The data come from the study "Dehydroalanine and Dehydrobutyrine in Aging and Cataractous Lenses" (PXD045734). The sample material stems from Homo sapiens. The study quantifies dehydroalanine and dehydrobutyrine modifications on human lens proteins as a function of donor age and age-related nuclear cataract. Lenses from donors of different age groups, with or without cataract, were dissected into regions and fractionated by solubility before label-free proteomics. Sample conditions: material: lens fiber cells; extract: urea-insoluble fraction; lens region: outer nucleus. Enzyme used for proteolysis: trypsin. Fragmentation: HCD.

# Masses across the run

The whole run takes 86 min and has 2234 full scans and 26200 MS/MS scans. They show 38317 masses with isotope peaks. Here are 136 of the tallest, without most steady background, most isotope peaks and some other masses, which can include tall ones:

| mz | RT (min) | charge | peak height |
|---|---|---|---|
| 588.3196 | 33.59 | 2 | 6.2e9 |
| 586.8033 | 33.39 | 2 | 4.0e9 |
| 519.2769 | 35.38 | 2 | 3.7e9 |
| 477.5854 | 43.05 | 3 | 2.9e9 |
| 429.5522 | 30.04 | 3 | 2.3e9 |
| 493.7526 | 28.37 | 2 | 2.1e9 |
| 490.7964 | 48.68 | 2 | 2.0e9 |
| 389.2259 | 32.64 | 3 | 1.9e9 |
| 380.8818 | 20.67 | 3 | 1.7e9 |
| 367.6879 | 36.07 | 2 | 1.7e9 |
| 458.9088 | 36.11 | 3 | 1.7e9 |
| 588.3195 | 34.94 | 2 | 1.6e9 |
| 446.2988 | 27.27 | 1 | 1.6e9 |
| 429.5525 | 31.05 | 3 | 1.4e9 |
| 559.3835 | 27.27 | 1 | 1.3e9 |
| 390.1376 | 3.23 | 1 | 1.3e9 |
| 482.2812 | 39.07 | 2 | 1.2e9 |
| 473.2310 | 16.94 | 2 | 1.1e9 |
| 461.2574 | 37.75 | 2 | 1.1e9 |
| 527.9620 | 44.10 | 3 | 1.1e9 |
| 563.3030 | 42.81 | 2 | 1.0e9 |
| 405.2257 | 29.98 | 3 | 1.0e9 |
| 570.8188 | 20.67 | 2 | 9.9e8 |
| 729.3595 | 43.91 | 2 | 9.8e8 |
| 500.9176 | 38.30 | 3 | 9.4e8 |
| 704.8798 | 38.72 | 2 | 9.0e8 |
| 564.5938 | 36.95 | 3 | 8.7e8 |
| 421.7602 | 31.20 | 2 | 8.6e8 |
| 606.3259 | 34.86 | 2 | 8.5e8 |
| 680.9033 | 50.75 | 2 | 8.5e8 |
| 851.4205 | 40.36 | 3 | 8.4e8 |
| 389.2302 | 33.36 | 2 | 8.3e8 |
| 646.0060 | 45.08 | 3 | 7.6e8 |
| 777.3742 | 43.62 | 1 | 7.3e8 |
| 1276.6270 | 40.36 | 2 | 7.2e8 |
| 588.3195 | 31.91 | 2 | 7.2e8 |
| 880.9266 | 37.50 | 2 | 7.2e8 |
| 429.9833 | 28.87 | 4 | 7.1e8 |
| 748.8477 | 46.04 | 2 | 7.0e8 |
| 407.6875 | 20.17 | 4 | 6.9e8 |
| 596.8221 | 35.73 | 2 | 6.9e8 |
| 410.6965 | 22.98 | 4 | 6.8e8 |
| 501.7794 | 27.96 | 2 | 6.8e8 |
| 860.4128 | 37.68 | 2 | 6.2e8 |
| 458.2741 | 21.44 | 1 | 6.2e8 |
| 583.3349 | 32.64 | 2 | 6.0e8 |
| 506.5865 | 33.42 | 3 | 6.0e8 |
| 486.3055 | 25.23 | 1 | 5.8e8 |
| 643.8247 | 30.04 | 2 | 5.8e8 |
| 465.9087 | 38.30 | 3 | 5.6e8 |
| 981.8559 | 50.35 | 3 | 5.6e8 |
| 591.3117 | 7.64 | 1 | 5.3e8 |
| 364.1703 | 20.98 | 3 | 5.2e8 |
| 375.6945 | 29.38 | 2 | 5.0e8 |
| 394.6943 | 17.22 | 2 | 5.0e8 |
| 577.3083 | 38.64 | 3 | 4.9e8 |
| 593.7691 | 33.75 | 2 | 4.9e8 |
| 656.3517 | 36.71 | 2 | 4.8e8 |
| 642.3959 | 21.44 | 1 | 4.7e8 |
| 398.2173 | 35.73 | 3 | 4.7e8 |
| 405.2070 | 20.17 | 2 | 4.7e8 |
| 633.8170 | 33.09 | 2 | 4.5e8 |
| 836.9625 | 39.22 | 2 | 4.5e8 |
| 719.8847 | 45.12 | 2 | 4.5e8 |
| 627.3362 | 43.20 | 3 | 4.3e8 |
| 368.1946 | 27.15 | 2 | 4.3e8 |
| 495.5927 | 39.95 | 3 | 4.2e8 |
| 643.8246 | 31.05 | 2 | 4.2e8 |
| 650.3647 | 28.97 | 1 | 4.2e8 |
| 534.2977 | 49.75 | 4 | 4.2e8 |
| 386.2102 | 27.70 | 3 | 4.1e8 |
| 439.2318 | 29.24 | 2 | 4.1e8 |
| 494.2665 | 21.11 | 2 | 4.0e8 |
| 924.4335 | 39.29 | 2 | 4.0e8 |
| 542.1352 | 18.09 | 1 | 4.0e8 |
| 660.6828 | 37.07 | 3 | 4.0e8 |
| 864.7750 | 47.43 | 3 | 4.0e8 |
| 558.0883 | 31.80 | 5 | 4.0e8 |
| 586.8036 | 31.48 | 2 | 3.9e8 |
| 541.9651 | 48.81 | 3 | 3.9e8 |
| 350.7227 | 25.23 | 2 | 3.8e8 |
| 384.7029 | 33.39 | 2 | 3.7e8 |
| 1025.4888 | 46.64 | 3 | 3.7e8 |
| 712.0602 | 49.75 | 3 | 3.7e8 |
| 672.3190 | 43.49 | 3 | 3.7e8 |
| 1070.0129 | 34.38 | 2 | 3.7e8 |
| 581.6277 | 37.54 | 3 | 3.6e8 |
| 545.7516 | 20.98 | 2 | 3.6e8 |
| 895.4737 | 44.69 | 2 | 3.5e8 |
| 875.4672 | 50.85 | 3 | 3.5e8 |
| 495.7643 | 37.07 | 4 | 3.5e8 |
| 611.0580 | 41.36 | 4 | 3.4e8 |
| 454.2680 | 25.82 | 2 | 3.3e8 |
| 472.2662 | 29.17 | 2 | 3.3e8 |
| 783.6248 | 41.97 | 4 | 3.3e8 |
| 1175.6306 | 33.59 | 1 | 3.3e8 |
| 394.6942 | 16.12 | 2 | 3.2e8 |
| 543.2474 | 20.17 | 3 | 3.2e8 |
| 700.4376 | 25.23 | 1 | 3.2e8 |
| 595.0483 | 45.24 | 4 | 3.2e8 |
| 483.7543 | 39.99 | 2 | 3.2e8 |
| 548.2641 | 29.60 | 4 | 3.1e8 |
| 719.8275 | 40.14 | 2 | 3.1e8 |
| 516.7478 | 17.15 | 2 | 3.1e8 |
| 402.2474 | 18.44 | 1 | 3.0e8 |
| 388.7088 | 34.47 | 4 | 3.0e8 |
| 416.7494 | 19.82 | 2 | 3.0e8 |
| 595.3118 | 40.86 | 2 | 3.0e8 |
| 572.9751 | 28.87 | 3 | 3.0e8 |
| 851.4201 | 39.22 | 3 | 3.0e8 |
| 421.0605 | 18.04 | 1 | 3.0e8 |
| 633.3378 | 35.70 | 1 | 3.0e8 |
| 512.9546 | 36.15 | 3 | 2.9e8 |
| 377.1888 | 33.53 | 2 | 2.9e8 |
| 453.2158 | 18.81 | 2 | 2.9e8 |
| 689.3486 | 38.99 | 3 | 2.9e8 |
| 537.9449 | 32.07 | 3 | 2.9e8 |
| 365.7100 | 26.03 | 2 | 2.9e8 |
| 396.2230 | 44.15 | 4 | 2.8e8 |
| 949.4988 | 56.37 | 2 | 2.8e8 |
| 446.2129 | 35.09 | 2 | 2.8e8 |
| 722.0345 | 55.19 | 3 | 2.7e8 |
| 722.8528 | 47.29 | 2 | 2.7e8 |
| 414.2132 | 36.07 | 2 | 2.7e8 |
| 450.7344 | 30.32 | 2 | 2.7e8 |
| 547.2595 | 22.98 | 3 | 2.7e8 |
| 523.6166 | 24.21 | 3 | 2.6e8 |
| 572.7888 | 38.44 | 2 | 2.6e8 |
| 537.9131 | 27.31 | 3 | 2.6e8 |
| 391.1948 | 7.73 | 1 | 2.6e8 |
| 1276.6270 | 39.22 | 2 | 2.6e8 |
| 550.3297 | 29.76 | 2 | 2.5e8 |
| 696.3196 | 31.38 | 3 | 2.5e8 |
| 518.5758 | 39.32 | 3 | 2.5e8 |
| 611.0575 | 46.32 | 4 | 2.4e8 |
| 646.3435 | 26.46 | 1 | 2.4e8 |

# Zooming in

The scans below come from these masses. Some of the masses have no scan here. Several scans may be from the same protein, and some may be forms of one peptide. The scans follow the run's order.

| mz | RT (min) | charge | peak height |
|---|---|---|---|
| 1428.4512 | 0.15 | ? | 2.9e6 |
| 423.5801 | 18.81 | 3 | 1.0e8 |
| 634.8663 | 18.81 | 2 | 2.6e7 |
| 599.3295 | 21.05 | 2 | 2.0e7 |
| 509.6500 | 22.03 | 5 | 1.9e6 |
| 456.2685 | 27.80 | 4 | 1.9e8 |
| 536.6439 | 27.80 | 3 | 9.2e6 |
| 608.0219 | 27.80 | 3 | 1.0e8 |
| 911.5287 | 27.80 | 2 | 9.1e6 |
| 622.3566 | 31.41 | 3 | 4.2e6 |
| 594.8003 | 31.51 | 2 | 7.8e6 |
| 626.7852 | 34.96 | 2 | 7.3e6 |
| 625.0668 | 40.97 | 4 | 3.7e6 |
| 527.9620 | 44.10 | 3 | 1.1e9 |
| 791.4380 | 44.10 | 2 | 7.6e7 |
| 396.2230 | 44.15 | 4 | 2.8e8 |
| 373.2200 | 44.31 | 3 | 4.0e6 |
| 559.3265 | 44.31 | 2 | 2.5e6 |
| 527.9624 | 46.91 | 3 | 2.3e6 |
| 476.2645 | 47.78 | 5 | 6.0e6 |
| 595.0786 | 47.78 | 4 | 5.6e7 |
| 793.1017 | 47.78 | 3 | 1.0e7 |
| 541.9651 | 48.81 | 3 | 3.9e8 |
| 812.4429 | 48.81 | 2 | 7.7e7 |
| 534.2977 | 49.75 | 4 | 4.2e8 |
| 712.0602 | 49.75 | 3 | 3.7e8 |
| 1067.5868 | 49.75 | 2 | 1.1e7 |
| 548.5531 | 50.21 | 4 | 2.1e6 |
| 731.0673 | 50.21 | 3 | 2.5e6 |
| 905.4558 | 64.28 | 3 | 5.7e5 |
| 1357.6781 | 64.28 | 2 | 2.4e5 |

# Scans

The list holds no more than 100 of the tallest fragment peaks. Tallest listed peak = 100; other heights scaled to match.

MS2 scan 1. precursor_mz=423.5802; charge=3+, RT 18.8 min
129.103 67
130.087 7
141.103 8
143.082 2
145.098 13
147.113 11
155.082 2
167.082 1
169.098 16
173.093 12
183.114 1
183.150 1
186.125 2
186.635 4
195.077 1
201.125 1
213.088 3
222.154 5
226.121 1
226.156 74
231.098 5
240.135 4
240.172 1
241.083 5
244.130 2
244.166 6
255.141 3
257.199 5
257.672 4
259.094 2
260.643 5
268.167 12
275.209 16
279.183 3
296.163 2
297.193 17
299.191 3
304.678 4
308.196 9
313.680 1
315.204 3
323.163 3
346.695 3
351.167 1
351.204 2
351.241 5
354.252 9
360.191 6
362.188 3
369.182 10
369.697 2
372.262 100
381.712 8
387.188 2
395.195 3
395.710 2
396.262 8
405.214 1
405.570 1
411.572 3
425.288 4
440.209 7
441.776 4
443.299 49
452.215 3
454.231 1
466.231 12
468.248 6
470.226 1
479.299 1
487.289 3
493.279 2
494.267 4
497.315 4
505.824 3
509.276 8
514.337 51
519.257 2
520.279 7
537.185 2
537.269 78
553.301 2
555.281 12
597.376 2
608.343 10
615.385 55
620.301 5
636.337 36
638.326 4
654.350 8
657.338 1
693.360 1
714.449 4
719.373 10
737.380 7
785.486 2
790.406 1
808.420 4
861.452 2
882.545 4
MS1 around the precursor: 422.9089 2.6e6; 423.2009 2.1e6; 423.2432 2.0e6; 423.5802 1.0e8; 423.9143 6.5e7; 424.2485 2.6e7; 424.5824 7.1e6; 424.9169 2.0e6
Best match: EEKPAVTAAPKK (firm)
Annotation:
* 147.113 = y1
* 275.209 = y2
* 372.262 = y3
* 186.635 = y3++
* 443.299 = y4
* 222.154 = y4++
* 514.337 = y5
* 257.672 = y5++
* 615.385 = y6
* 308.196 = y6++
* 714.449 = y7
* 785.486 = y8
* 882.545 = y9
* 441.776 = y9++
* 505.824 = y10++
* 259.094 = b2
* 387.188 = b3
* 555.281 = b5
* 654.350 = b6
* 129.103 = y1-H2O
* 130.087 = y1-NH3
* 257.199 = y2-H2O
* 354.252 = y3-H2O
* 425.288 = y4-H2O
* 497.315 = y5-NH3
* 597.376 = y6-H2O
* 299.191 = y6-H2O++
* 241.083 = b2-H2O
* 369.182 = b3-H2O
* 466.231 = b4-H2O
* 537.269 = b5-H2O
* 636.337 = b6-H2O
* 737.380 = b7-H2O
* 808.420 = b8-H2O
* 553.301 = b11-NH3++
* 231.098 = a2
* 141.103 = internal-PA-CO
* 143.082 = internal-AA
* 145.098 = internal-TA-CO
* 155.082 = internal-TA-H2O
* 169.098 = internal-PA
* 173.093 = internal-TA
* 183.114 = internal-VT-H2O
* 201.125 = internal-VT
* 226.121 = internal-TAA-H2O
* 226.156 = internal-KP
* 240.135 = internal-AAP
* 244.130 = internal-TAA
* 268.167 = internal-PAV
* 297.193 = internal-KPA
* 396.262 = internal-KPAV

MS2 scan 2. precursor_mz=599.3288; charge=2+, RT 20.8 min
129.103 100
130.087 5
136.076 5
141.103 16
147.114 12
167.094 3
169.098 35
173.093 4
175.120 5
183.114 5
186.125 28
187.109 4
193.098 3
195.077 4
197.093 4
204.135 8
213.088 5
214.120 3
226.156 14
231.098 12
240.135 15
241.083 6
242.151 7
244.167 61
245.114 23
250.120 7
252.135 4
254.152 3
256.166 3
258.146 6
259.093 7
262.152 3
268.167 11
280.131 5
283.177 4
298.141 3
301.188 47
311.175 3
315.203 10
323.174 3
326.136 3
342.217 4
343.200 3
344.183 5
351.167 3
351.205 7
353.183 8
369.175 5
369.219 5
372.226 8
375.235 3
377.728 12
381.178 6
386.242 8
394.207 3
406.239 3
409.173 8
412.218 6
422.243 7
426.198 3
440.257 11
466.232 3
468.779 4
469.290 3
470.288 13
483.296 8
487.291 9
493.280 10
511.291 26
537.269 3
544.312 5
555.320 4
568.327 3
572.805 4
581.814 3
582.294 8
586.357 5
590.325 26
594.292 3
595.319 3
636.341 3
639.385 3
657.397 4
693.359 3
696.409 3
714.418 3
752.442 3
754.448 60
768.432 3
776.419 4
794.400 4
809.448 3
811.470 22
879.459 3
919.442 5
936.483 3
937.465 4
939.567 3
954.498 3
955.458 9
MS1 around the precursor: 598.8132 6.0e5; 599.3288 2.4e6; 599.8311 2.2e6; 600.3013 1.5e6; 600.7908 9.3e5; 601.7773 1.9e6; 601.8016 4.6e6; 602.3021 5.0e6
Relative to scan 1, this peptide measures about 71.08 Da lighter. The peaks in common include scan 1's b2 and y1. Moved by the same mass, divided by the ion's charge: that scan's y10++ to 470.288 (y9++ here).
Best match: EEK(+57.02)PAVTAAPK (fair)
Annotation:
* 147.114 = y1
* 244.167 = y2
* 315.203 = y3
* 386.242 = y4
* 487.291 = y5
* 586.357 = y6
* 657.397 = y7
* 754.448 = y8
* 377.728 = y8++
* 939.567 = y9
* 470.288 = y9++
* 259.093 = b2
* 954.498 = b9
* 129.103 = y1-H2O
* 130.087 = y1-NH3
* 226.156 = y2-H2O
* 369.219 = y4-NH3
* 639.385 = y7-H2O
* 241.083 = b2-H2O
* 426.198 = b3-H2O
* 594.292 = b5-H2O
* 298.141 = b5-NH3++
* 693.359 = b6-H2O
* 794.400 = b7-H2O
* 936.483 = b9-H2O
* 937.465 = b9-NH3
* 231.098 = a2
* 590.325 = precursor-H2O++
* 240.135 = internal-AAP
* 268.167 = internal-PAV
* 343.200 = internal-AVTA
* 394.207 = internal-EK(+57.02)P-H2O
* 412.218 = internal-EK(+57.02)P
* 511.291 = internal-PAVTAA

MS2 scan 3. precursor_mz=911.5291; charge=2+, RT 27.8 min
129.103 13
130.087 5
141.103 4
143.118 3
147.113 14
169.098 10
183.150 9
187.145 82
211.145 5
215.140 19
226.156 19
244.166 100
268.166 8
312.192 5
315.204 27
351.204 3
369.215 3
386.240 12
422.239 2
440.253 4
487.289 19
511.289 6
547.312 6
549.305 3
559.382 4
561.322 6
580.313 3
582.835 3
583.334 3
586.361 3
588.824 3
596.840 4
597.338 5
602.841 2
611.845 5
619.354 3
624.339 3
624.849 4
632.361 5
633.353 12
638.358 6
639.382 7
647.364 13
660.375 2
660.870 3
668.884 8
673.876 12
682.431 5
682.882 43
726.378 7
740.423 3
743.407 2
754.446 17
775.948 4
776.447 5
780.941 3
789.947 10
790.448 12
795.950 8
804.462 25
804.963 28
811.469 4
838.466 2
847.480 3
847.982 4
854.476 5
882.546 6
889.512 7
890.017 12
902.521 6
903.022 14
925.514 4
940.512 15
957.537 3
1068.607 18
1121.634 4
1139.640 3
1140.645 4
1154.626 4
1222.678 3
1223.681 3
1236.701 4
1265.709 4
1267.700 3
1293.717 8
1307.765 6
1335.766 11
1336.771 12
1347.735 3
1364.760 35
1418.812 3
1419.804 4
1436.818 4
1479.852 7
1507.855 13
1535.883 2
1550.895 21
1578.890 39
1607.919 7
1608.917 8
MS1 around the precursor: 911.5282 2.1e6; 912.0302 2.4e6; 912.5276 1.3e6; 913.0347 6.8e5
Best match: TIPITREEKPAVTAAPK (firm)
Annotation:
* 147.113 = y1
* 244.166 = y2
* 315.204 = y3
* 386.240 = y4
* 487.289 = y5
* 586.361 = y6
* 754.446 = y8
* 882.546 = y9
* 1607.919 = y15
* 804.462 = y15++
* 215.140 = b2
* 312.192 = b3
* 682.431 = b6
* 811.469 = b7
* 940.512 = b8
* 1068.607 = b9
* 583.334 = b10++
* 1236.701 = b11
* 1335.766 = b12
* 1436.818 = b13
* 1507.855 = b14
* 1578.890 = b15
* 789.947 = b15++
* 129.103 = y1-H2O
* 130.087 = y1-NH3
* 226.156 = y2-H2O
* 369.215 = y4-NH3
* 639.382 = y7-H2O
* 795.950 = y15-NH3++
* 1418.812 = b13-H2O
* 780.941 = b15-H2O++
* 187.145 = a2
* 1307.765 = a12
* 1479.852 = a14
* 1550.895 = a15
* 902.521 = precursor-H2O++
* 903.022 = precursor-NH3++
* 141.103 = internal-PA-CO
* 169.098 = internal-PA
* 183.150 = internal-IP-CO
* 211.145 = internal-IP
* 268.166 = internal-PAV
* 440.253 = internal-PAVTA
* 511.289 = internal-PAVTAA
* 597.338 = internal-PITRE
* 726.378 = internal-PITREE
* 790.448 = b15++ 13C
* 804.963 = y15++ 13C
* 1336.771 = b12 13C
* 1419.804 = b13-H2O 13C
* 1608.917 = y15 13C

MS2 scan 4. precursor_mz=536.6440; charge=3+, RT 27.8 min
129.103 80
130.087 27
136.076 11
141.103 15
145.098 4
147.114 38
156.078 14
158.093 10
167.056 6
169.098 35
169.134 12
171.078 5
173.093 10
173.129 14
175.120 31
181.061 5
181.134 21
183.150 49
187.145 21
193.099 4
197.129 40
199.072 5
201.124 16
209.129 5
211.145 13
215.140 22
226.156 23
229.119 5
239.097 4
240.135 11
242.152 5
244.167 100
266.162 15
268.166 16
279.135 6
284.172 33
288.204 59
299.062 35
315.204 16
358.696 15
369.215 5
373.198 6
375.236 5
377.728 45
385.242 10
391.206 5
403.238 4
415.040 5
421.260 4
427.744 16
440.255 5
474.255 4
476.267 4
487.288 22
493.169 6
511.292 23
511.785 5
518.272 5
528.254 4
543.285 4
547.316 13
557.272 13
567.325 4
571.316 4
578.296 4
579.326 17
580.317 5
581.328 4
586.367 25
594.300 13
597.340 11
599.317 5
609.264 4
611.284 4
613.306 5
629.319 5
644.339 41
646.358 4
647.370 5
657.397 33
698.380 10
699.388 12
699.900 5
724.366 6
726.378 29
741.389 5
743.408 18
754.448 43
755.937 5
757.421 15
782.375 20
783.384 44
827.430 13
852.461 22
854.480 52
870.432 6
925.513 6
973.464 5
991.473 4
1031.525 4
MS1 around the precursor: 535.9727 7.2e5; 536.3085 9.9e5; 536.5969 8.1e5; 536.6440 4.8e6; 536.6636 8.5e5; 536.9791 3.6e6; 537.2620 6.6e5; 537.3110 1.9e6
Relative to scan 3, this peptide measures about 214.13 Da lighter. The two peak together, so the shorter may have broken off the longer in the ion source. Recurring here: that scan's y1, y2, y3, y5, y6 and y8. Moved by the same mass, divided by the ion's charge: that scan's b7 to 597.340 (b5 here), b8 to 726.378 (b6 here), b9 to 854.480 (b7 here), b10++ to 476.267 (b8++ here).
Best match: PITREEKPAVTAAPK (firm)
Annotation:
* 147.114 = y1
* 244.167 = y2
* 315.204 = y3
* 487.288 = y5
* 586.367 = y6
* 657.397 = y7
* 754.448 = y8
* 377.728 = y8++
* 699.388 = y13++
* 755.937 = y14++
* 211.145 = b2
* 597.340 = b5
* 726.378 = b6
* 854.480 = b7
* 427.744 = b7++
* 476.267 = b8++
* 511.785 = b9++
* 647.370 = b12++
* 129.103 = y1-H2O
* 130.087 = y1-NH3
* 226.156 = y2-H2O
* 369.215 = y4-NH3
* 579.326 = b5-H2O
* 580.317 = b5-NH3
* 183.150 = a2
* 240.135 = internal-AAP
* 268.166 = internal-PAV
* 440.255 = internal-PAVTA
* 511.292 = internal-PAVTAA

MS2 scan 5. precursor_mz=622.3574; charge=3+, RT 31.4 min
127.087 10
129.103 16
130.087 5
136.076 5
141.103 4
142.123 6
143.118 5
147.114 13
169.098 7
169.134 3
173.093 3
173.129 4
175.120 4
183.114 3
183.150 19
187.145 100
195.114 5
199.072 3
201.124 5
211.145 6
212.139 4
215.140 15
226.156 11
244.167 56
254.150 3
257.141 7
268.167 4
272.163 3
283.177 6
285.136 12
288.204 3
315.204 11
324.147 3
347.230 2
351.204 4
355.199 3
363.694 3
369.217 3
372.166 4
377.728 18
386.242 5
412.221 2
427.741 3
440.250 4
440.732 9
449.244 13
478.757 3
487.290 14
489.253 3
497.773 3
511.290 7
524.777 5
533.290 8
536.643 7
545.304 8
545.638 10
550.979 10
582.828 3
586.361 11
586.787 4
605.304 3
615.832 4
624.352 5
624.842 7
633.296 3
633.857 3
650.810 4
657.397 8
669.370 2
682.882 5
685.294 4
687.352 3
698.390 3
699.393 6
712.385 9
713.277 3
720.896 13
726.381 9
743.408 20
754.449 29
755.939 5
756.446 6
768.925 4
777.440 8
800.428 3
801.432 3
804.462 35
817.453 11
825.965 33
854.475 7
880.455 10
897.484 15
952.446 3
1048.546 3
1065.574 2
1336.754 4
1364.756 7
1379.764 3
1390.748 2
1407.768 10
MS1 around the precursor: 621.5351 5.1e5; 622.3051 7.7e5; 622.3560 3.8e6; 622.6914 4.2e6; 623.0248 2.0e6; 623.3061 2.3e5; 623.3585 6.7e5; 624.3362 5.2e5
Best match: TIPITREEK(+43.01)PAVTAAPK (tentative); or (+43.01)-TIPITREEKPAVTAAPK (speculative)
Localization is not certain.
Annotation (top candidate):
* 147.114 = y1
* 244.167 = y2
* 315.204 = y3
* 386.242 = y4
* 487.290 = y5
* 586.361 = y6
* 657.397 = y7
* 754.449 = y8
* 377.728 = y8++
* 720.896 = y13++
* 777.440 = y14++
* 825.965 = y15++
* 550.979 = y15+++
* 215.140 = b2
* 129.103 = y1-H2O
* 130.087 = y1-NH3
* 226.156 = y2-H2O
* 369.217 = y4-NH3
* 712.385 = y13-NH3++
* 768.925 = y14-NH3++
* 817.453 = y15-NH3++
* 187.145 = a2
* 141.103 = internal-PA-CO
* 169.098 = internal-PA
* 173.093 = internal-TA
* 173.129 = internal-VT-CO
* 183.114 = internal-VT-H2O
* 183.150 = internal-IP-CO
* 201.124 = internal-VT
* 211.145 = internal-IP
* 254.150 = internal-AVT-H2O
* 268.167 = internal-PAV
* 272.163 = internal-AVT
* 440.250 = internal-PAVTA
* 511.290 = internal-PAVTAA
* 726.381 = internal-PITREE

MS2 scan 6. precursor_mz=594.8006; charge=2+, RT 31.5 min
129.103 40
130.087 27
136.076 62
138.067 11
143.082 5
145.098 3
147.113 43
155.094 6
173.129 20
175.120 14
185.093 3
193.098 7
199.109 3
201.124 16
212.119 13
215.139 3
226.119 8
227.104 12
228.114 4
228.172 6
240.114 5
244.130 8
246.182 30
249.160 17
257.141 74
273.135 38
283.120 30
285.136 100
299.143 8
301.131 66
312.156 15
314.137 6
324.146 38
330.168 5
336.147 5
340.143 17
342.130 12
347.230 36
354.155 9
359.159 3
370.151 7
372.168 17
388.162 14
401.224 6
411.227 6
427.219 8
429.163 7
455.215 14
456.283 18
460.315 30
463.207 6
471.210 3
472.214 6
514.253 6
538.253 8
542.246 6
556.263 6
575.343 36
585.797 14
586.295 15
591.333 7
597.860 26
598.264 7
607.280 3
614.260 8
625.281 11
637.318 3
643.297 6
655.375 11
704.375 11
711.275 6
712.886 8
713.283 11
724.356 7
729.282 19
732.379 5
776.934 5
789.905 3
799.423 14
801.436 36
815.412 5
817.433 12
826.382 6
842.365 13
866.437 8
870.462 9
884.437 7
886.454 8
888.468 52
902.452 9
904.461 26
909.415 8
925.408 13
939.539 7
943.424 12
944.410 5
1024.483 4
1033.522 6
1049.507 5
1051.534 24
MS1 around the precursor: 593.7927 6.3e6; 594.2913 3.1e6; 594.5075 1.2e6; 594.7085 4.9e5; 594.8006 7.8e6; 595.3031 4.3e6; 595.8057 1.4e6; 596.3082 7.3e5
Best match: HFSP(+15.99)EDLTVK (speculative)
Annotation:
* 147.113 = y1
* 246.182 = y2
* 347.230 = y3
* 460.315 = y4
* 575.343 = y5
* 817.433 = y7
* 904.461 = y8
* 1051.534 = y9
* 285.136 = b2
* 372.168 = b3
* 614.260 = b5
* 729.282 = b6
* 842.365 = b7
* 943.424 = b8
* 472.214 = b8++
* 129.103 = y1-H2O
* 130.087 = y1-NH3
* 228.172 = y2-H2O
* 799.423 = y7-H2O
* 886.454 = y8-H2O
* 1033.522 = y9-H2O
* 354.155 = b3-H2O
* 711.275 = b6-H2O
* 925.408 = b8-H2O
* 463.207 = b8-H2O++
* 1024.483 = b9-H2O
* 257.141 = a2
* 585.797 = precursor-H2O++
* 173.129 = internal-TV-CO
* 201.124 = internal-TV
* 215.139 = internal-LT
* 312.156 = internal-DLT-H2O
* 330.168 = internal-DLT
* 471.210 = internal-P(+15.99)EDL
* 586.295 = precursor-H2O++ 13C

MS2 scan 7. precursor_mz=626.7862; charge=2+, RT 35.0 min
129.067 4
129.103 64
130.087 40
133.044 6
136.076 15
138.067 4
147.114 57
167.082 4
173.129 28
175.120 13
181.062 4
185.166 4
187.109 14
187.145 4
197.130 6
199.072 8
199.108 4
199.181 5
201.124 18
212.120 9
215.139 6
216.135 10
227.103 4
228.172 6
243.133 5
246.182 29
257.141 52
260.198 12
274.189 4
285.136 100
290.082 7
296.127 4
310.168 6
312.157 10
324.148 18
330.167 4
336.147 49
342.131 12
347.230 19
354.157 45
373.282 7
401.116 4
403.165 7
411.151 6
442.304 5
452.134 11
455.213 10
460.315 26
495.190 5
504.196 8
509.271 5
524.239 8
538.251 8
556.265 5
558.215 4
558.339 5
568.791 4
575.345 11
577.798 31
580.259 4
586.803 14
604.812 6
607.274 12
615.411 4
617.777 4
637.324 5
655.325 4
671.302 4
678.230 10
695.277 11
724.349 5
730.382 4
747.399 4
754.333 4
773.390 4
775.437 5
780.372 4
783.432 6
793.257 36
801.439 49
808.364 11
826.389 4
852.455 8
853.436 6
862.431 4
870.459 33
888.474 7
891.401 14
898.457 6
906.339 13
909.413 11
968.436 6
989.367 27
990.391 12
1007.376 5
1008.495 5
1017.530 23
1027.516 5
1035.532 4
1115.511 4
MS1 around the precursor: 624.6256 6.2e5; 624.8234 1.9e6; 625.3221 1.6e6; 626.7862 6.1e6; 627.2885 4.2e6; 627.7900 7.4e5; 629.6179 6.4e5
Best match: HFS(+79.97)PEDLTVK (firm)
Annotation:
* 147.114 = y1
* 246.182 = y2
* 347.230 = y3
* 460.315 = y4
* 575.345 = y5
* 801.439 = y7
* 968.436 = y8
* 1115.511 = y9
* 285.136 = b2
* 452.134 = b3
* 678.230 = b5
* 793.257 = b6
* 906.339 = b7
* 504.196 = b8++
* 129.103 = y1-H2O
* 130.087 = y1-NH3
* 228.172 = y2-H2O
* 442.304 = y4-H2O
* 783.432 = y7-H2O
* 870.459 = y8-H3PO4
* 1017.530 = y9-H3PO4
* 509.271 = y9-H3PO4++
* 354.157 = b3-H3PO4
* 580.259 = b5-H3PO4
* 695.277 = b6-H3PO4
* 808.364 = b7-H3PO4
* 909.413 = b8-H3PO4
* 455.213 = b8-H3PO4++
* 495.190 = b8-H2O++
* 1008.495 = b9-H3PO4
* 257.141 = a2
* 577.798 = precursor-H3PO4++
* 617.777 = precursor-H2O++
* 173.129 = internal-TV-CO
* 187.145 = internal-LT-CO
* 197.130 = internal-LT-H2O
* 199.108 = internal-PE-CO
* 201.124 = internal-TV
* 215.139 = internal-LT
* 227.103 = internal-PE
* 312.157 = internal-DLT-H2O
* 330.167 = internal-DLT
* 342.131 = internal-PED
* 556.265 = internal-PEDLT

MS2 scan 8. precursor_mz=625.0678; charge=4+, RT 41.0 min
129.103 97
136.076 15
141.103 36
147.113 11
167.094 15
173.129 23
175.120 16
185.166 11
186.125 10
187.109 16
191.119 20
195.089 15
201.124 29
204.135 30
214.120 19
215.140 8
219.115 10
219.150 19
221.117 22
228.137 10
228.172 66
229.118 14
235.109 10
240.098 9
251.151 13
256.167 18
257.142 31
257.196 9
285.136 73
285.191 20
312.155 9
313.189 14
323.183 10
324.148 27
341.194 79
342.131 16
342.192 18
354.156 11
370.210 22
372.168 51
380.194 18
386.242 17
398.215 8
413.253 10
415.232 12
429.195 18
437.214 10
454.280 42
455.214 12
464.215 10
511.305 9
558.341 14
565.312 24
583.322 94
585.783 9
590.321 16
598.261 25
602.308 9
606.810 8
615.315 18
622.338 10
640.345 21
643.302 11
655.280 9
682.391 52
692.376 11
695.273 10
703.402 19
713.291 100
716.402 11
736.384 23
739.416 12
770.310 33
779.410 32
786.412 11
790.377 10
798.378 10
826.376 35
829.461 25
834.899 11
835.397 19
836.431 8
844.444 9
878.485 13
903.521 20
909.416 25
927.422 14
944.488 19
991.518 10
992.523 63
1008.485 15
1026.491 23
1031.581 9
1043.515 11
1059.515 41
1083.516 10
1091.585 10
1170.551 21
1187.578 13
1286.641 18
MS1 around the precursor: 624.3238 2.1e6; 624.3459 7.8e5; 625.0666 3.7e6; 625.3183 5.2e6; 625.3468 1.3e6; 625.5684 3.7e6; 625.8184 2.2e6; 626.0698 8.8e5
Best match: HFSPEDLTVK(+57.02)VQDDFVEIHGK (good)
Annotation:
* 147.113 = y1
* 204.135 = y2
* 341.194 = y3
* 454.280 = y4
* 583.322 = y5
* 682.391 = y6
* 228.137 = y6+++
* 829.461 = y7
* 415.232 = y7++
* 944.488 = y8
* 1059.515 = y9
* 1187.578 = y10
* 1286.641 = y11
* 736.384 = y12++
* 285.136 = b2
* 372.168 = b3
* 598.261 = b5
* 713.291 = b6
* 826.376 = b7
* 927.422 = b8
* 464.215 = b8++
* 1026.491 = b9
* 834.899 = b14++
* 129.103 = y1-H2O
* 186.125 = y2-H2O
* 187.109 = y2-NH3
* 323.183 = y3-H2O
* 565.312 = y5-H2O
* 1170.551 = y10-NH3
* 585.783 = y10-NH3++
* 354.156 = b3-H2O
* 909.416 = b8-H2O
* 455.214 = b8-H2O++
* 1008.485 = b9-H2O
* 257.142 = a2
* 798.378 = a7
* 167.094 = internal-HG-CO
* 173.129 = internal-TV-CO
* 195.089 = internal-HG
* 201.124 = internal-TV
* 215.140 = internal-LT
* 229.118 = internal-DL
* 235.109 = internal-FS
* 251.151 = internal-IH
* 257.196 = internal-VK(+57.02)-CO
* 285.191 = internal-VK(+57.02)
* 342.131 = internal-PED
* 380.194 = internal-EIH
* 386.242 = internal-TVK(+57.02)
* 413.253 = internal-K(+57.02)VQ
* 437.214 = internal-EIHG
* 835.397 = b14++ 13C

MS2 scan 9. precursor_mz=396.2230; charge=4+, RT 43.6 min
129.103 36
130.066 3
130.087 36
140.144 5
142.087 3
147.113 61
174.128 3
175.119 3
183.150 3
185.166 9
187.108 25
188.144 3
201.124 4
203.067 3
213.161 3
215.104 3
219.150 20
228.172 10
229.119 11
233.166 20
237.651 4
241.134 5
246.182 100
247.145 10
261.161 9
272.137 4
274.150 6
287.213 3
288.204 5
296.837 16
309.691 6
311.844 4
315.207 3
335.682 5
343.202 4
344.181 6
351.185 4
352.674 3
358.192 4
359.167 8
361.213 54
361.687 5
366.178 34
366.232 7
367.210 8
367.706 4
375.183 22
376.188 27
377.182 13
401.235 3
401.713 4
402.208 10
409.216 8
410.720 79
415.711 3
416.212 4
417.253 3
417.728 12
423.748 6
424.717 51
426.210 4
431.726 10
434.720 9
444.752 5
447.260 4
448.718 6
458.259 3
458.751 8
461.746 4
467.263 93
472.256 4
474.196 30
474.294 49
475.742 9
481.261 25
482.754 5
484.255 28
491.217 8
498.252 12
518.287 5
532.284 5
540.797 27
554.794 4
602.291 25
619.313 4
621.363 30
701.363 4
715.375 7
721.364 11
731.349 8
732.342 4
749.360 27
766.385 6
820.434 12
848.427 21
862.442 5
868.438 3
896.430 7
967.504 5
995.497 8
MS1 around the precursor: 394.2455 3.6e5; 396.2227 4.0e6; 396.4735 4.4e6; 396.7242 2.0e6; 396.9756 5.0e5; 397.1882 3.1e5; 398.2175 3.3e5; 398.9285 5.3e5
Best match: SDRDKFVIFLDVK (firm)
Annotation:
* 147.113 = y1
* 246.182 = y2
* 361.213 = y3
* 474.294 = y4
* 237.651 = y4++
* 621.363 = y5
* 203.067 = b2
* 359.167 = b3
* 474.196 = b4
* 602.291 = b5
* 749.360 = b6
* 375.183 = b6++
* 848.427 = b7
* 424.717 = b7++
* 481.261 = b8++
* 554.794 = b9++
* 129.103 = y1-H2O
* 130.087 = y1-NH3
* 228.172 = y2-H2O
* 343.202 = y3-H2O
* 344.181 = y3-NH3
* 731.349 = b6-H2O
* 366.178 = b6-H2O++
* 415.711 = b7-H2O++
* 472.256 = b8-H2O++
* 721.364 = a6
* 820.434 = a7
* 185.166 = internal-VI-CO
* 187.108 = internal-DV-CO
* 201.124 = internal-LD-CO
* 213.161 = internal-VI
* 215.104 = internal-DV
* 219.150 = internal-FV-CO
* 229.119 = internal-LD
* 233.166 = internal-IF-CO
* 247.145 = internal-FV
* 261.161 = internal-IF
* 272.137 = internal-DR
* 376.188 = internal-FLD

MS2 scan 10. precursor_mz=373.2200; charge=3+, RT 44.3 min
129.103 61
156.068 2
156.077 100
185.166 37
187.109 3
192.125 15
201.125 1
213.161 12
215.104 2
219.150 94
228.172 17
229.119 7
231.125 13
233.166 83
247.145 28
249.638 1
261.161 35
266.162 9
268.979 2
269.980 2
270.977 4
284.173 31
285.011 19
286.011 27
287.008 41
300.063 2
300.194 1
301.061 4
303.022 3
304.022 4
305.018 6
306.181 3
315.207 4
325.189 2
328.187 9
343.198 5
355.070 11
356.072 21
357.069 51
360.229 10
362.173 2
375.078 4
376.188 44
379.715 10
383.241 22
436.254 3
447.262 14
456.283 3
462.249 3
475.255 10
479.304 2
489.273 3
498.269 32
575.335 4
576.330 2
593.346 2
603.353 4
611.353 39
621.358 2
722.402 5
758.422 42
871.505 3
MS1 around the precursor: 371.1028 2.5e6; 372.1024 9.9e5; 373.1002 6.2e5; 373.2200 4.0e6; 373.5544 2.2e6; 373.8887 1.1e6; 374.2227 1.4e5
Best match: FVIFLDVKH (firm)
Annotation:
* 156.077 = y1
* 284.173 = y2
* 383.241 = y3
* 192.125 = y3++
* 498.269 = y4
* 249.638 = y4++
* 611.353 = y5
* 306.181 = y5++
* 758.422 = y6
* 379.715 = y6++
* 871.505 = y7
* 436.254 = y7++
* 247.145 = b2
* 360.229 = b3
* 266.162 = y2-H2O
* 593.346 = y5-H2O
* 219.150 = a2
* 185.166 = internal-VI-CO
* 187.109 = internal-DV-CO
* 201.125 = internal-LD-CO
* 213.161 = internal-VI
* 215.104 = internal-DV
* 228.172 = internal-VK
* 229.119 = internal-LD
* 233.166 = internal-IF-CO
* 261.161 = internal-IF
* 328.187 = internal-LDV
* 343.198 = internal-DVK
* 376.188 = internal-FLD
* 456.283 = internal-LDVK
* 475.255 = internal-FLDV
* 489.273 = internal-IFLD

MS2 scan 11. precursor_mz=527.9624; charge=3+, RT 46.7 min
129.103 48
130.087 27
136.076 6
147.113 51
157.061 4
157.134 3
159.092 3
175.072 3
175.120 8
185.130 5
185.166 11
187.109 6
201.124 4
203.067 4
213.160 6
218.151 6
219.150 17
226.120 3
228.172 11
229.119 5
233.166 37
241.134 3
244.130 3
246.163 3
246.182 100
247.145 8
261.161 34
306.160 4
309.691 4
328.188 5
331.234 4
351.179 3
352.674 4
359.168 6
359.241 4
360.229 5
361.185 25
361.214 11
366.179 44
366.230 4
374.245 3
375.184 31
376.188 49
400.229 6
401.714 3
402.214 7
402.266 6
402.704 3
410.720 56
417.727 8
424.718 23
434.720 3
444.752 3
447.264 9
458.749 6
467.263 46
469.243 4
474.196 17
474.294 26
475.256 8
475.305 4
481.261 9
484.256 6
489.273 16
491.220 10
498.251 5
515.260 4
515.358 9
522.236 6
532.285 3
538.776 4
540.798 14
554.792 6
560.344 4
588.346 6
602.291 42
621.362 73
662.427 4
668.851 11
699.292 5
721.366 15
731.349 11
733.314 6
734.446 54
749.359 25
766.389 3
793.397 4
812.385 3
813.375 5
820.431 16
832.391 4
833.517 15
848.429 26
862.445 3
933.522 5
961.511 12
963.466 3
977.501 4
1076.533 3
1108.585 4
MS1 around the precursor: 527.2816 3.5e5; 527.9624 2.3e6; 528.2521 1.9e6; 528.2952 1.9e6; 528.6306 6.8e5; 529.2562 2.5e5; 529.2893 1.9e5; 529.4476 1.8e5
Same neutral mass as scan 9, at another charge, but 3 min later. Recurring here: scan 9's b7, b7++, b8++, b9++, y1, y2, y4 and y5.
Best match: SDRDKFVIFLDVK (firm)
Annotation:
* 147.113 = y1
* 246.182 = y2
* 474.294 = y4
* 621.362 = y5
* 734.446 = y6
* 833.517 = y7
* 203.067 = b2
* 359.168 = b3
* 474.196 = b4
* 602.291 = b5
* 749.359 = b6
* 375.184 = b6++
* 848.429 = b7
* 424.718 = b7++
* 961.511 = b8
* 481.261 = b8++
* 1108.585 = b9
* 554.792 = b9++
* 668.851 = b11++
* 129.103 = y1-H2O
* 130.087 = y1-NH3
* 228.172 = y2-H2O
* 731.349 = b6-H2O
* 366.179 = b6-H2O++
* 175.072 = a2
* 721.366 = a6
* 820.431 = a7
* 933.522 = a8
* 185.166 = internal-VI-CO
* 201.124 = internal-LD-CO
* 213.160 = internal-VI
* 219.150 = internal-FV-CO
* 229.119 = internal-LD
* 233.166 = internal-IF-CO
* 244.130 = internal-DK
* 247.145 = internal-FV
* 261.161 = internal-IF
* 328.188 = internal-LDV
* 360.229 = internal-FVI
* 374.245 = internal-IFL
* 376.188 = internal-FLD
* 400.229 = internal-RDK
* 475.256 = internal-FLDV
* 489.273 = internal-IFLD
* 515.260 = internal-DRDK

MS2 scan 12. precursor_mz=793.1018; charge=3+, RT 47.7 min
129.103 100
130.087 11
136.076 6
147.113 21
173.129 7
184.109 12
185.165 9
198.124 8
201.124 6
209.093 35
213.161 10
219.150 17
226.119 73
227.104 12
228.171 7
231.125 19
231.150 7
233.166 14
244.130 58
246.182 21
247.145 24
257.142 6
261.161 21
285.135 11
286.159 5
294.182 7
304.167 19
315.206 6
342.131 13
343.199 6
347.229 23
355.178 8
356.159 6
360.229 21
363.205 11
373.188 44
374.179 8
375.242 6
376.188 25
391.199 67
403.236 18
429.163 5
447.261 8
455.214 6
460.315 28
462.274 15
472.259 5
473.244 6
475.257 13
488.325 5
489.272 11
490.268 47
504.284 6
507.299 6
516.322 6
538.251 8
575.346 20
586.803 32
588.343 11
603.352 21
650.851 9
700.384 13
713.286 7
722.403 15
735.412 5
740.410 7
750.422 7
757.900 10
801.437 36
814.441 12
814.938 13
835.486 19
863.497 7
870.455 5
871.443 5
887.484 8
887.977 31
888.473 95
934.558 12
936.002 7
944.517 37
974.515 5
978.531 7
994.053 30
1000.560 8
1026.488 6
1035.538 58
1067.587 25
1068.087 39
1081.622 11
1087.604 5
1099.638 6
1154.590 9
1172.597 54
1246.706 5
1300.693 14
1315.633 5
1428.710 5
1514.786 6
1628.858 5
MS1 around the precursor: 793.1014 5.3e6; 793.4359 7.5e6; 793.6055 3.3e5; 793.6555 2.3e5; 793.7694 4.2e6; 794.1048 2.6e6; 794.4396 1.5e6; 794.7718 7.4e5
Compared with scan 7, the neutral mass is about 1124.73 Da heavier. Recurring here: that scan's y1, y2, y3, y4, y5 and y7.
Best match: DKFVIFLDVKHFSPEDLTVK (firm)
Annotation:
* 147.113 = y1
* 246.182 = y2
* 347.229 = y3
* 460.315 = y4
* 575.346 = y5
* 801.437 = y7
* 888.473 = y8
* 1035.538 = y9
* 1172.597 = y10
* 586.803 = y10++
* 1300.693 = y11
* 650.851 = y11++
* 700.384 = y12++
* 1514.786 = y13
* 757.900 = y13++
* 814.441 = y14++
* 887.977 = y15++
* 944.517 = y16++
* 994.053 = y17++
* 1067.587 = y18++
* 244.130 = b2
* 391.199 = b3
* 490.268 = b4
* 603.352 = b5
* 750.422 = b6
* 978.531 = b8
* 129.103 = y1-H2O
* 130.087 = y1-NH3
* 228.171 = y2-H2O
* 870.455 = y8-H2O
* 871.443 = y8-NH3
* 1154.590 = y10-H2O
* 936.002 = y16-NH3++
* 226.119 = b2-H2O
* 227.104 = b2-NH3
* 373.188 = b3-H2O
* 472.259 = b4-H2O
* 473.244 = b4-NH3
* 363.205 = a3
* 462.274 = a4
* 173.129 = internal-TV-CO
* 185.165 = internal-VI-CO
* 201.124 = internal-TV
* 213.161 = internal-VI
* 219.150 = internal-FV-CO
* 233.166 = internal-IF-CO
* 247.145 = internal-FV
* 257.142 = internal-HF-CO
* 261.161 = internal-IF
* 285.135 = internal-HF
* 342.131 = internal-PED
* 343.199 = internal-DVK
* 360.229 = internal-FVI
* 375.242 = internal-KFV
* 376.188 = internal-FLD
* 429.163 = internal-SPED
* 455.214 = internal-PEDL
* 475.257 = internal-FLDV
* 488.325 = internal-KFVI
* 489.272 = internal-IFLD
* 507.299 = internal-FVIF
* 814.938 = y14++ 13C
* 1068.087 = y18++ 13C

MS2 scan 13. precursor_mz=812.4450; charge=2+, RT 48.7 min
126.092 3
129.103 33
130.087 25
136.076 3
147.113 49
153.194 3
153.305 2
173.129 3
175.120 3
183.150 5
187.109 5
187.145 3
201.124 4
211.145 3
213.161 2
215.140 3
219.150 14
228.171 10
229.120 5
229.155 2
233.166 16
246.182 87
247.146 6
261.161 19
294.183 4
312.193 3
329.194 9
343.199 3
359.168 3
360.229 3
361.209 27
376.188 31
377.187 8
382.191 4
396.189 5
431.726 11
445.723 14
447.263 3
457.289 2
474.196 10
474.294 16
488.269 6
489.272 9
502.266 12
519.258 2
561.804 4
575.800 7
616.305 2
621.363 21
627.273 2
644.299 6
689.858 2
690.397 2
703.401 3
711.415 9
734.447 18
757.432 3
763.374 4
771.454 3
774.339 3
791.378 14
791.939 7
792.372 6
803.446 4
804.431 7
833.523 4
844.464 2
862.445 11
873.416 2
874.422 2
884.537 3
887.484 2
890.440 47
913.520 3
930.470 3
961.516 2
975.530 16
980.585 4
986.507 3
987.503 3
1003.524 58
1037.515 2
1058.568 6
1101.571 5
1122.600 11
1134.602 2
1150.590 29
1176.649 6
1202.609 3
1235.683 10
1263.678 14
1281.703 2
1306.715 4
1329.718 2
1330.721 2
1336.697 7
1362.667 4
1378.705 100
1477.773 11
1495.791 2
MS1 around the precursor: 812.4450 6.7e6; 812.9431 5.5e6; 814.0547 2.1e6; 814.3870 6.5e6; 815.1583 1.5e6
Against scan 11, the neutral mass is about 42.01 Da heavier. Shared peaks include that scan's b3, b4, y1, y2, y4, y5, y6 and y7. Moved by the same mass, divided by the ion's charge: scan 11's b5 to 644.299, b6 to 791.378, b6++ to 396.189, b7 to 890.440, b7++ to 445.723.
Best match: SDRDK(+42.01)FVIFLDVK (good)
Annotation:
* 147.113 = y1
* 246.182 = y2
* 361.209 = y3
* 474.294 = y4
* 621.363 = y5
* 734.447 = y6
* 833.523 = y7
* 980.585 = y8
* 711.415 = y11++
* 359.168 = b3
* 474.196 = b4
* 644.299 = b5
* 791.378 = b6
* 396.189 = b6++
* 890.440 = b7
* 445.723 = b7++
* 1003.524 = b8
* 502.266 = b8++
* 1150.590 = b9
* 575.800 = b9++
* 1263.678 = b10
* 1378.705 = b11
* 689.858 = b11++
* 1477.773 = b12
* 129.103 = y1-H2O
* 130.087 = y1-NH3
* 228.171 = y2-H2O
* 229.155 = y2-NH3
* 343.199 = y3-H2O
* 627.273 = b5-NH3
* 774.339 = b6-NH3
* 873.416 = b7-NH3
* 986.507 = b8-NH3
* 616.305 = a5
* 763.374 = a6
* 862.445 = a7
* 975.530 = a8
* 1122.600 = a9
* 1235.683 = a10
* 803.446 = precursor-H2O++
* 201.124 = internal-LD-CO
* 213.161 = internal-VI
* 219.150 = internal-FV-CO
* 229.120 = internal-LD
* 233.166 = internal-IF-CO
* 247.146 = internal-FV
* 261.161 = internal-IF
* 360.229 = internal-FVI
* 376.188 = internal-FLD
* 489.272 = internal-IFLD
* 126.092 = K(ac)-NH3 immonium
* 874.422 = b7-NH3 13C
* 987.503 = b8-NH3 13C

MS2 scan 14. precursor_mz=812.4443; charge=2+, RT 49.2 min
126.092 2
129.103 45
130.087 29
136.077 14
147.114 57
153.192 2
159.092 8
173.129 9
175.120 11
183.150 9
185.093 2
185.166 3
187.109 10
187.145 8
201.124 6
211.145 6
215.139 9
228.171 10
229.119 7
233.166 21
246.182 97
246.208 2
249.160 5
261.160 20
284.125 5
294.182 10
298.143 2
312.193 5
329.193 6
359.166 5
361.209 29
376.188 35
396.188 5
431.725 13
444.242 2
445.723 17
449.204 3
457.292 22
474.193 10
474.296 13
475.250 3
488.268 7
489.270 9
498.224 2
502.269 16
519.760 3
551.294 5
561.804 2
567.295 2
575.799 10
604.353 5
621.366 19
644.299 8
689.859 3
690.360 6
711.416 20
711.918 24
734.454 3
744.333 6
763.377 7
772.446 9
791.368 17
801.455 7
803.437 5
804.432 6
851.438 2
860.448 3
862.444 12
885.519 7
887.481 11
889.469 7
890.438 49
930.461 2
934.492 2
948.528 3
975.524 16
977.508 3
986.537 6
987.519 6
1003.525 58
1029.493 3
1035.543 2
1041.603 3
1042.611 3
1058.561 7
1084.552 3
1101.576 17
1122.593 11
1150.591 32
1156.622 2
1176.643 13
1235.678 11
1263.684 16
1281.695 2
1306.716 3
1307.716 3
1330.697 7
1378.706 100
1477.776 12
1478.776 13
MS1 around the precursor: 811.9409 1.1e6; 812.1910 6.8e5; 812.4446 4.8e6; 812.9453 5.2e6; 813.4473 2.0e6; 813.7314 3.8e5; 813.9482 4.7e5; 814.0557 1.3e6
The same precursor as scan 13. Shared peaks include scan 13's b12, y1, y2, y3, y4, y5, y6 and y11++.
Best match: SDRDK(+42.01)FVIFLDVK (good)
Annotation:
* 147.114 = y1
* 246.182 = y2
* 361.209 = y3
* 474.296 = y4
* 621.366 = y5
* 734.454 = y6
* 711.416 = y11++
* 359.166 = b3
* 474.193 = b4
* 644.299 = b5
* 791.368 = b6
* 396.188 = b6++
* 890.438 = b7
* 445.723 = b7++
* 1003.525 = b8
* 502.269 = b8++
* 1150.591 = b9
* 575.799 = b9++
* 1263.684 = b10
* 1378.706 = b11
* 689.859 = b11++
* 1477.776 = b12
* 129.103 = y1-H2O
* 130.087 = y1-NH3
* 228.171 = y2-H2O
* 567.295 = b9-NH3++
* 763.377 = a6
* 862.444 = a7
* 975.524 = a8
* 1122.593 = a9
* 1235.678 = a10
* 803.437 = precursor-H2O++
* 201.124 = internal-LD-CO
* 229.119 = internal-LD
* 233.166 = internal-IF-CO
* 261.160 = internal-IF
* 376.188 = internal-FLD
* 489.270 = internal-IFLD
* 126.092 = K(ac)-NH3 immonium
* 711.918 = y11++ 13C
* 1478.776 = b12 13C

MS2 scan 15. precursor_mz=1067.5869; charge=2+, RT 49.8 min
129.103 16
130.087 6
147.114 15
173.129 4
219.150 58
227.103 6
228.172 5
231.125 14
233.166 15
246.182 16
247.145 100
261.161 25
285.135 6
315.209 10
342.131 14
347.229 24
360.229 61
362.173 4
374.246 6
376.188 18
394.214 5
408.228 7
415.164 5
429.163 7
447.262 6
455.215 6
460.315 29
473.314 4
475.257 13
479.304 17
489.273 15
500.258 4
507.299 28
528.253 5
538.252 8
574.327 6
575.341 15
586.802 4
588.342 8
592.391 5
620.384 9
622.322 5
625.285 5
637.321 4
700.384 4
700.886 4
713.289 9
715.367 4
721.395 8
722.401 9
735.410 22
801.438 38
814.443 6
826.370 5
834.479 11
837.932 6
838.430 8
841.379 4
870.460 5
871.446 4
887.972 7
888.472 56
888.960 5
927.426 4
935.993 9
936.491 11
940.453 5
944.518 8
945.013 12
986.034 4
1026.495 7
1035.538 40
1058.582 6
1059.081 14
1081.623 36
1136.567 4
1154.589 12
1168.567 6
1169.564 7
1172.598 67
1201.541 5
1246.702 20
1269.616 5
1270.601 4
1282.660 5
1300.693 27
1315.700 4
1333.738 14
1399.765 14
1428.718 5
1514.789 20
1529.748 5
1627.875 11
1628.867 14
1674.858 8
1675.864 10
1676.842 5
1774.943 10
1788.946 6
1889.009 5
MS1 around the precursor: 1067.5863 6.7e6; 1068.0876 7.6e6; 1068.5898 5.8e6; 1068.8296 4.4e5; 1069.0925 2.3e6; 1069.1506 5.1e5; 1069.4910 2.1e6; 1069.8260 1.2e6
Against scan 12, this peptide measures about 243.12 Da lighter. The peaks in common include scan 12's y10, y10++, y11, y12++, y13, y14++, y15++ and y16++. Shifted by that mass: scan 12's b4 to 247.145 (b2 here), b5 to 360.229 (b3 here), b6 to 507.299 (b4 here), b8 to 735.410 (b6 here).
Best match: FVIFLDVKHFSPEDLTVK (firm)
Annotation:
* 147.114 = y1
* 246.182 = y2
* 347.229 = y3
* 460.315 = y4
* 575.341 = y5
* 801.438 = y7
* 888.472 = y8
* 1035.538 = y9
* 1172.598 = y10
* 586.802 = y10++
* 1300.693 = y11
* 1399.765 = y12
* 700.384 = y12++
* 1514.789 = y13
* 1627.875 = y14
* 814.443 = y14++
* 1774.943 = y15
* 887.972 = y15++
* 944.518 = y16++
* 247.145 = b2
* 360.229 = b3
* 507.299 = b4
* 620.384 = b5
* 735.410 = b6
* 834.479 = b7
* 1246.702 = b10
* 1333.738 = b11
* 1674.858 = b14
* 837.932 = b14++
* 129.103 = y1-H2O
* 130.087 = y1-NH3
* 228.172 = y2-H2O
* 870.460 = y8-H2O
* 871.446 = y8-NH3
* 1154.589 = y10-H2O
* 1081.623 = b9-H2O
* 935.993 = b16-H2O++
* 936.491 = b16-NH3++
* 219.150 = a2
* 479.304 = a4
* 592.391 = a5
* 1058.582 = precursor-H2O++
* 1059.081 = precursor-NH3++
* 227.103 = internal-PE
* 233.166 = internal-IF-CO
* 261.161 = internal-IF
* 285.135 = internal-HF
* 342.131 = internal-PED
* 374.246 = internal-IFL
* 376.188 = internal-FLD
* 429.163 = internal-SPED
* 455.215 = internal-PEDL
* 473.314 = internal-VIFL
* 475.257 = internal-FLDV
* 489.273 = internal-IFLD
* 700.886 = y12++ 13C
* 838.430 = b14++ 13C
* 945.013 = y16++ 13C
* 1628.867 = y14 13C
* 1675.864 = b14 13C

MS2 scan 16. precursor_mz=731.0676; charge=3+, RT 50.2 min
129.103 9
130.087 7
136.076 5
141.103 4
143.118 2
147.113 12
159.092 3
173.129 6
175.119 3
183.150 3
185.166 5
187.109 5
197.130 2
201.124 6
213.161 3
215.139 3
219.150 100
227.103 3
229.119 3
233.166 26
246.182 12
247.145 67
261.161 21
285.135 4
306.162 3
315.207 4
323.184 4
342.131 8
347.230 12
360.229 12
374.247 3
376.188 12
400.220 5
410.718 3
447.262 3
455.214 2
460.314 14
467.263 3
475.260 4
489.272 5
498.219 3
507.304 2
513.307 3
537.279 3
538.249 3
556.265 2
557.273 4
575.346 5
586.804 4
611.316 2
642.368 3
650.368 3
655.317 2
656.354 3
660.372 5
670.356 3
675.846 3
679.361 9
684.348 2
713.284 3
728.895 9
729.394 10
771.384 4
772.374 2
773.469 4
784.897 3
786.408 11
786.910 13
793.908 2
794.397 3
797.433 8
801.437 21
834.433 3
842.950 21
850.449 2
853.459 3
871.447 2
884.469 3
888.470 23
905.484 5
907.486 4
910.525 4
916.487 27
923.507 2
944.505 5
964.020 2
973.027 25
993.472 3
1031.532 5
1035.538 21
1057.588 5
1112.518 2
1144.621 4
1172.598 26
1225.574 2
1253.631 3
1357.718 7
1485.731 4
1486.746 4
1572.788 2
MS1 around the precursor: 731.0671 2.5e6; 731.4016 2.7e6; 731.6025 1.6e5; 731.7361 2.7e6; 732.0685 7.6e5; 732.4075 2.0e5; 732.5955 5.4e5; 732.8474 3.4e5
Compared with scan 15, the neutral mass is about 57.02 Da heavier. The peaks in common include that scan's y3, y4, y5, y7, y8, y9, y10 and y10++. Moved by the same mass, divided by the ion's charge: scan 15's y11 to 1357.718, y12++ to 728.895, y14++ to 842.950, y15++ to 916.487, y16++ to 973.027.
Best match: FVIFLDVK(+57.02)HFSPEDLTVK (good)
Annotation:
* 147.113 = y1
* 246.182 = y2
* 347.230 = y3
* 460.314 = y4
* 575.346 = y5
* 801.437 = y7
* 888.470 = y8
* 1035.538 = y9
* 1172.598 = y10
* 586.804 = y10++
* 1357.718 = y11
* 679.361 = y11++
* 728.895 = y12++
* 786.408 = y13++
* 842.950 = y14++
* 916.487 = y15++
* 973.027 = y16++
* 247.145 = b2
* 360.229 = b3
* 129.103 = y1-H2O
* 130.087 = y1-NH3
* 871.447 = y8-NH3
* 670.356 = y11-H2O++
* 834.433 = y14-NH3++
* 907.486 = y15-H2O++
* 964.020 = y16-H2O++
* 219.150 = a2
* 173.129 = internal-TV-CO
* 185.166 = internal-VI-CO
* 197.130 = internal-LT-H2O
* 201.124 = internal-TV
* 213.161 = internal-VI
* 215.139 = internal-LT
* 227.103 = internal-PE
* 229.119 = internal-LD
* 233.166 = internal-IF-CO
* 261.161 = internal-IF
* 285.135 = internal-HF
* 323.184 = internal-K(+57.02)H
* 342.131 = internal-PED
* 374.247 = internal-IFL
* 376.188 = internal-FLD
* 400.220 = internal-DVK(+57.02)
* 455.214 = internal-PEDL
* 475.260 = internal-FLDV
* 489.272 = internal-IFLD
* 513.307 = internal-LDVK(+57.02)
* 537.279 = internal-DVK(+57.02)H
* 556.265 = internal-PEDLT
* 729.394 = y12++ 13C
* 786.910 = y13++ 13C

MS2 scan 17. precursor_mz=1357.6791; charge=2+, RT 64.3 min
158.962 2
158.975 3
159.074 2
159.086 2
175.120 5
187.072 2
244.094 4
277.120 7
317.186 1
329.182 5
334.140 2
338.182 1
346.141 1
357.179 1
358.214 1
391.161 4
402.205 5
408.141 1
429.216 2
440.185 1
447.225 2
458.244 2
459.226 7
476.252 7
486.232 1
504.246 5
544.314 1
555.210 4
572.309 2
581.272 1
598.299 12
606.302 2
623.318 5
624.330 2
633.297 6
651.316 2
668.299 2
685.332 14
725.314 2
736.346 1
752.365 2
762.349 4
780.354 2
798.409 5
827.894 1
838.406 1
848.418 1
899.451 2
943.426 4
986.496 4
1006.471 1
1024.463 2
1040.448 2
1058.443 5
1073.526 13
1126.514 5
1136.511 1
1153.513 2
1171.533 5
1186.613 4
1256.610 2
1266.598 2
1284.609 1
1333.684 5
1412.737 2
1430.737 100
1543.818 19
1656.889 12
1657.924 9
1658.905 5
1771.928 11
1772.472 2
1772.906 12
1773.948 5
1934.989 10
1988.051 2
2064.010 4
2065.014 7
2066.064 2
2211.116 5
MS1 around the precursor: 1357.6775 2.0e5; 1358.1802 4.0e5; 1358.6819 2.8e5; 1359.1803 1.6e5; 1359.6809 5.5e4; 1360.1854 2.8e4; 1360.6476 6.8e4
Best match: FGEGLFEYDLLPFLSSTISPYYR (firm)
Annotation:
* 175.120 = y1
* 338.182 = y2
* 598.299 = y4
* 685.332 = y5
* 798.409 = y6
* 899.451 = y7
* 986.496 = y8
* 1073.526 = y9
* 1186.613 = y10
* 1333.684 = y11
* 1430.737 = y12
* 1543.818 = y13
* 1656.889 = y14
* 1771.928 = y15
* 1934.989 = y16
* 2064.010 = y17
* 2211.116 = y18
* 334.140 = b3
* 391.161 = b4
* 504.246 = b5
* 651.316 = b6
* 780.354 = b7
* 943.426 = b8
* 1058.443 = b9
* 1171.533 = b10
* 1284.609 = b11
* 581.272 = y4-NH3
* 668.299 = y5-NH3
* 1412.737 = y12-H2O
* 486.232 = b5-H2O
* 633.297 = b6-H2O
* 762.349 = b7-H2O
* 1040.448 = b9-H2O
* 1153.513 = b10-H2O
* 1266.598 = b11-H2O
* 476.252 = a5
* 623.318 = a6
* 752.365 = a7
* 187.072 = internal-GE
* 244.094 = internal-GEG
* 277.120 = internal-FE
* 357.179 = internal-GEGL
* 358.214 = internal-LPF
* 408.141 = internal-EYD
* 440.185 = internal-FEY
* 447.225 = internal-EGLF
* 555.210 = internal-FEYD
* 2065.014 = y17 13C

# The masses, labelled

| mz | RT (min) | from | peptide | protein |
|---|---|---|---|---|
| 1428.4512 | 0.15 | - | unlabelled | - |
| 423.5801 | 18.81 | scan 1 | EEKPAVTAAPKK | CRYAB |
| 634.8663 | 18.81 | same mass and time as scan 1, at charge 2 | EEKPAVTAAPKK | CRYAB |
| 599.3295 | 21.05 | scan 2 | EEK(+57.02)PAVTAAPK (uncertain) | CRYAB, if the peptide is right |
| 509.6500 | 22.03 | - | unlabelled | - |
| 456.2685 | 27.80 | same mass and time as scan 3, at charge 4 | TIPITREEKPAVTAAPK | CRYAB |
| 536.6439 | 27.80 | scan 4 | PITREEKPAVTAAPK | CRYAB |
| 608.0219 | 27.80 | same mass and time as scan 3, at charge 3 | TIPITREEKPAVTAAPK | CRYAB |
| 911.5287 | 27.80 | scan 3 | TIPITREEKPAVTAAPK | CRYAB |
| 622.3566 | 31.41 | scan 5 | TIPITREEK(+43.01)PAVTAAPK (only a guess) | CRYAB, if the peptide is right |
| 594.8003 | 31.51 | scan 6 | HFSP(+15.99)EDLTVK (only a guess) | CRYAA, if the peptide is right |
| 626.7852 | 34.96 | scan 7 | HFS(+79.97)PEDLTVK | CRYAA |
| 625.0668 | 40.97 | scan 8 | HFSPEDLTVK(+57.02)VQDDFVEIHGK | CRYAA |
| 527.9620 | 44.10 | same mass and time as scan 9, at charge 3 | SDRDKFVIFLDVK | CRYAA |
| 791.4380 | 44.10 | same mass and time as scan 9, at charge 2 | SDRDKFVIFLDVK | CRYAA |
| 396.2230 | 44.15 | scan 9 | SDRDKFVIFLDVK | CRYAA |
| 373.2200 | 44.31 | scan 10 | FVIFLDVKH | CRYAA |
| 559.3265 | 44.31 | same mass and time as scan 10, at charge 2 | FVIFLDVKH | CRYAA |
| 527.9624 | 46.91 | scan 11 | SDRDKFVIFLDVK | CRYAA |
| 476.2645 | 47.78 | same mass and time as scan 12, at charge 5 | DKFVIFLDVKHFSPEDLTVK | CRYAA |
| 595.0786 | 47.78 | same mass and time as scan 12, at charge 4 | DKFVIFLDVKHFSPEDLTVK | CRYAA |
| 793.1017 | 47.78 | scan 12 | DKFVIFLDVKHFSPEDLTVK | CRYAA |
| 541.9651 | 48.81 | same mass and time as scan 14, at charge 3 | SDRDK(+42.01)FVIFLDVK | CRYAA |
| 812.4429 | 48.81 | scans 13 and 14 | SDRDK(+42.01)FVIFLDVK | CRYAA |
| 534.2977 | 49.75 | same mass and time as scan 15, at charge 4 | FVIFLDVKHFSPEDLTVK | CRYAA |
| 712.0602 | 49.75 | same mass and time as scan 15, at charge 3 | FVIFLDVKHFSPEDLTVK | CRYAA |
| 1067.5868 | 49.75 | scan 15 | FVIFLDVKHFSPEDLTVK | CRYAA |
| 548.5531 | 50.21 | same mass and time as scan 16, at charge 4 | FVIFLDVK(+57.02)HFSPEDLTVK | CRYAA |
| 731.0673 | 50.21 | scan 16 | FVIFLDVK(+57.02)HFSPEDLTVK | CRYAA |
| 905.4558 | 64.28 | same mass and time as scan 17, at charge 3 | FGEGLFEYDLLPFLSSTISPYYR | CRYAA |
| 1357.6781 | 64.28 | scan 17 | FGEGLFEYDLLPFLSSTISPYYR | CRYAA |

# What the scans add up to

- Scans 1, 3 and 4: 3 peptides of Alpha-crystallin B chain (CRYAB, P02511). These scans cover residues 158-175 of its 175 residues. Scans 2 and 5 may belong here too.
- Scans 7, 8, 9, 10, 11, 12, 13, 14, 15, 16 and 17: 7 peptides of Alpha-crystallin A chain (CRYAA, P02489). These scans cover residues 27-49 and 66-99 of its 173 residues. Scan 6 may belong here too.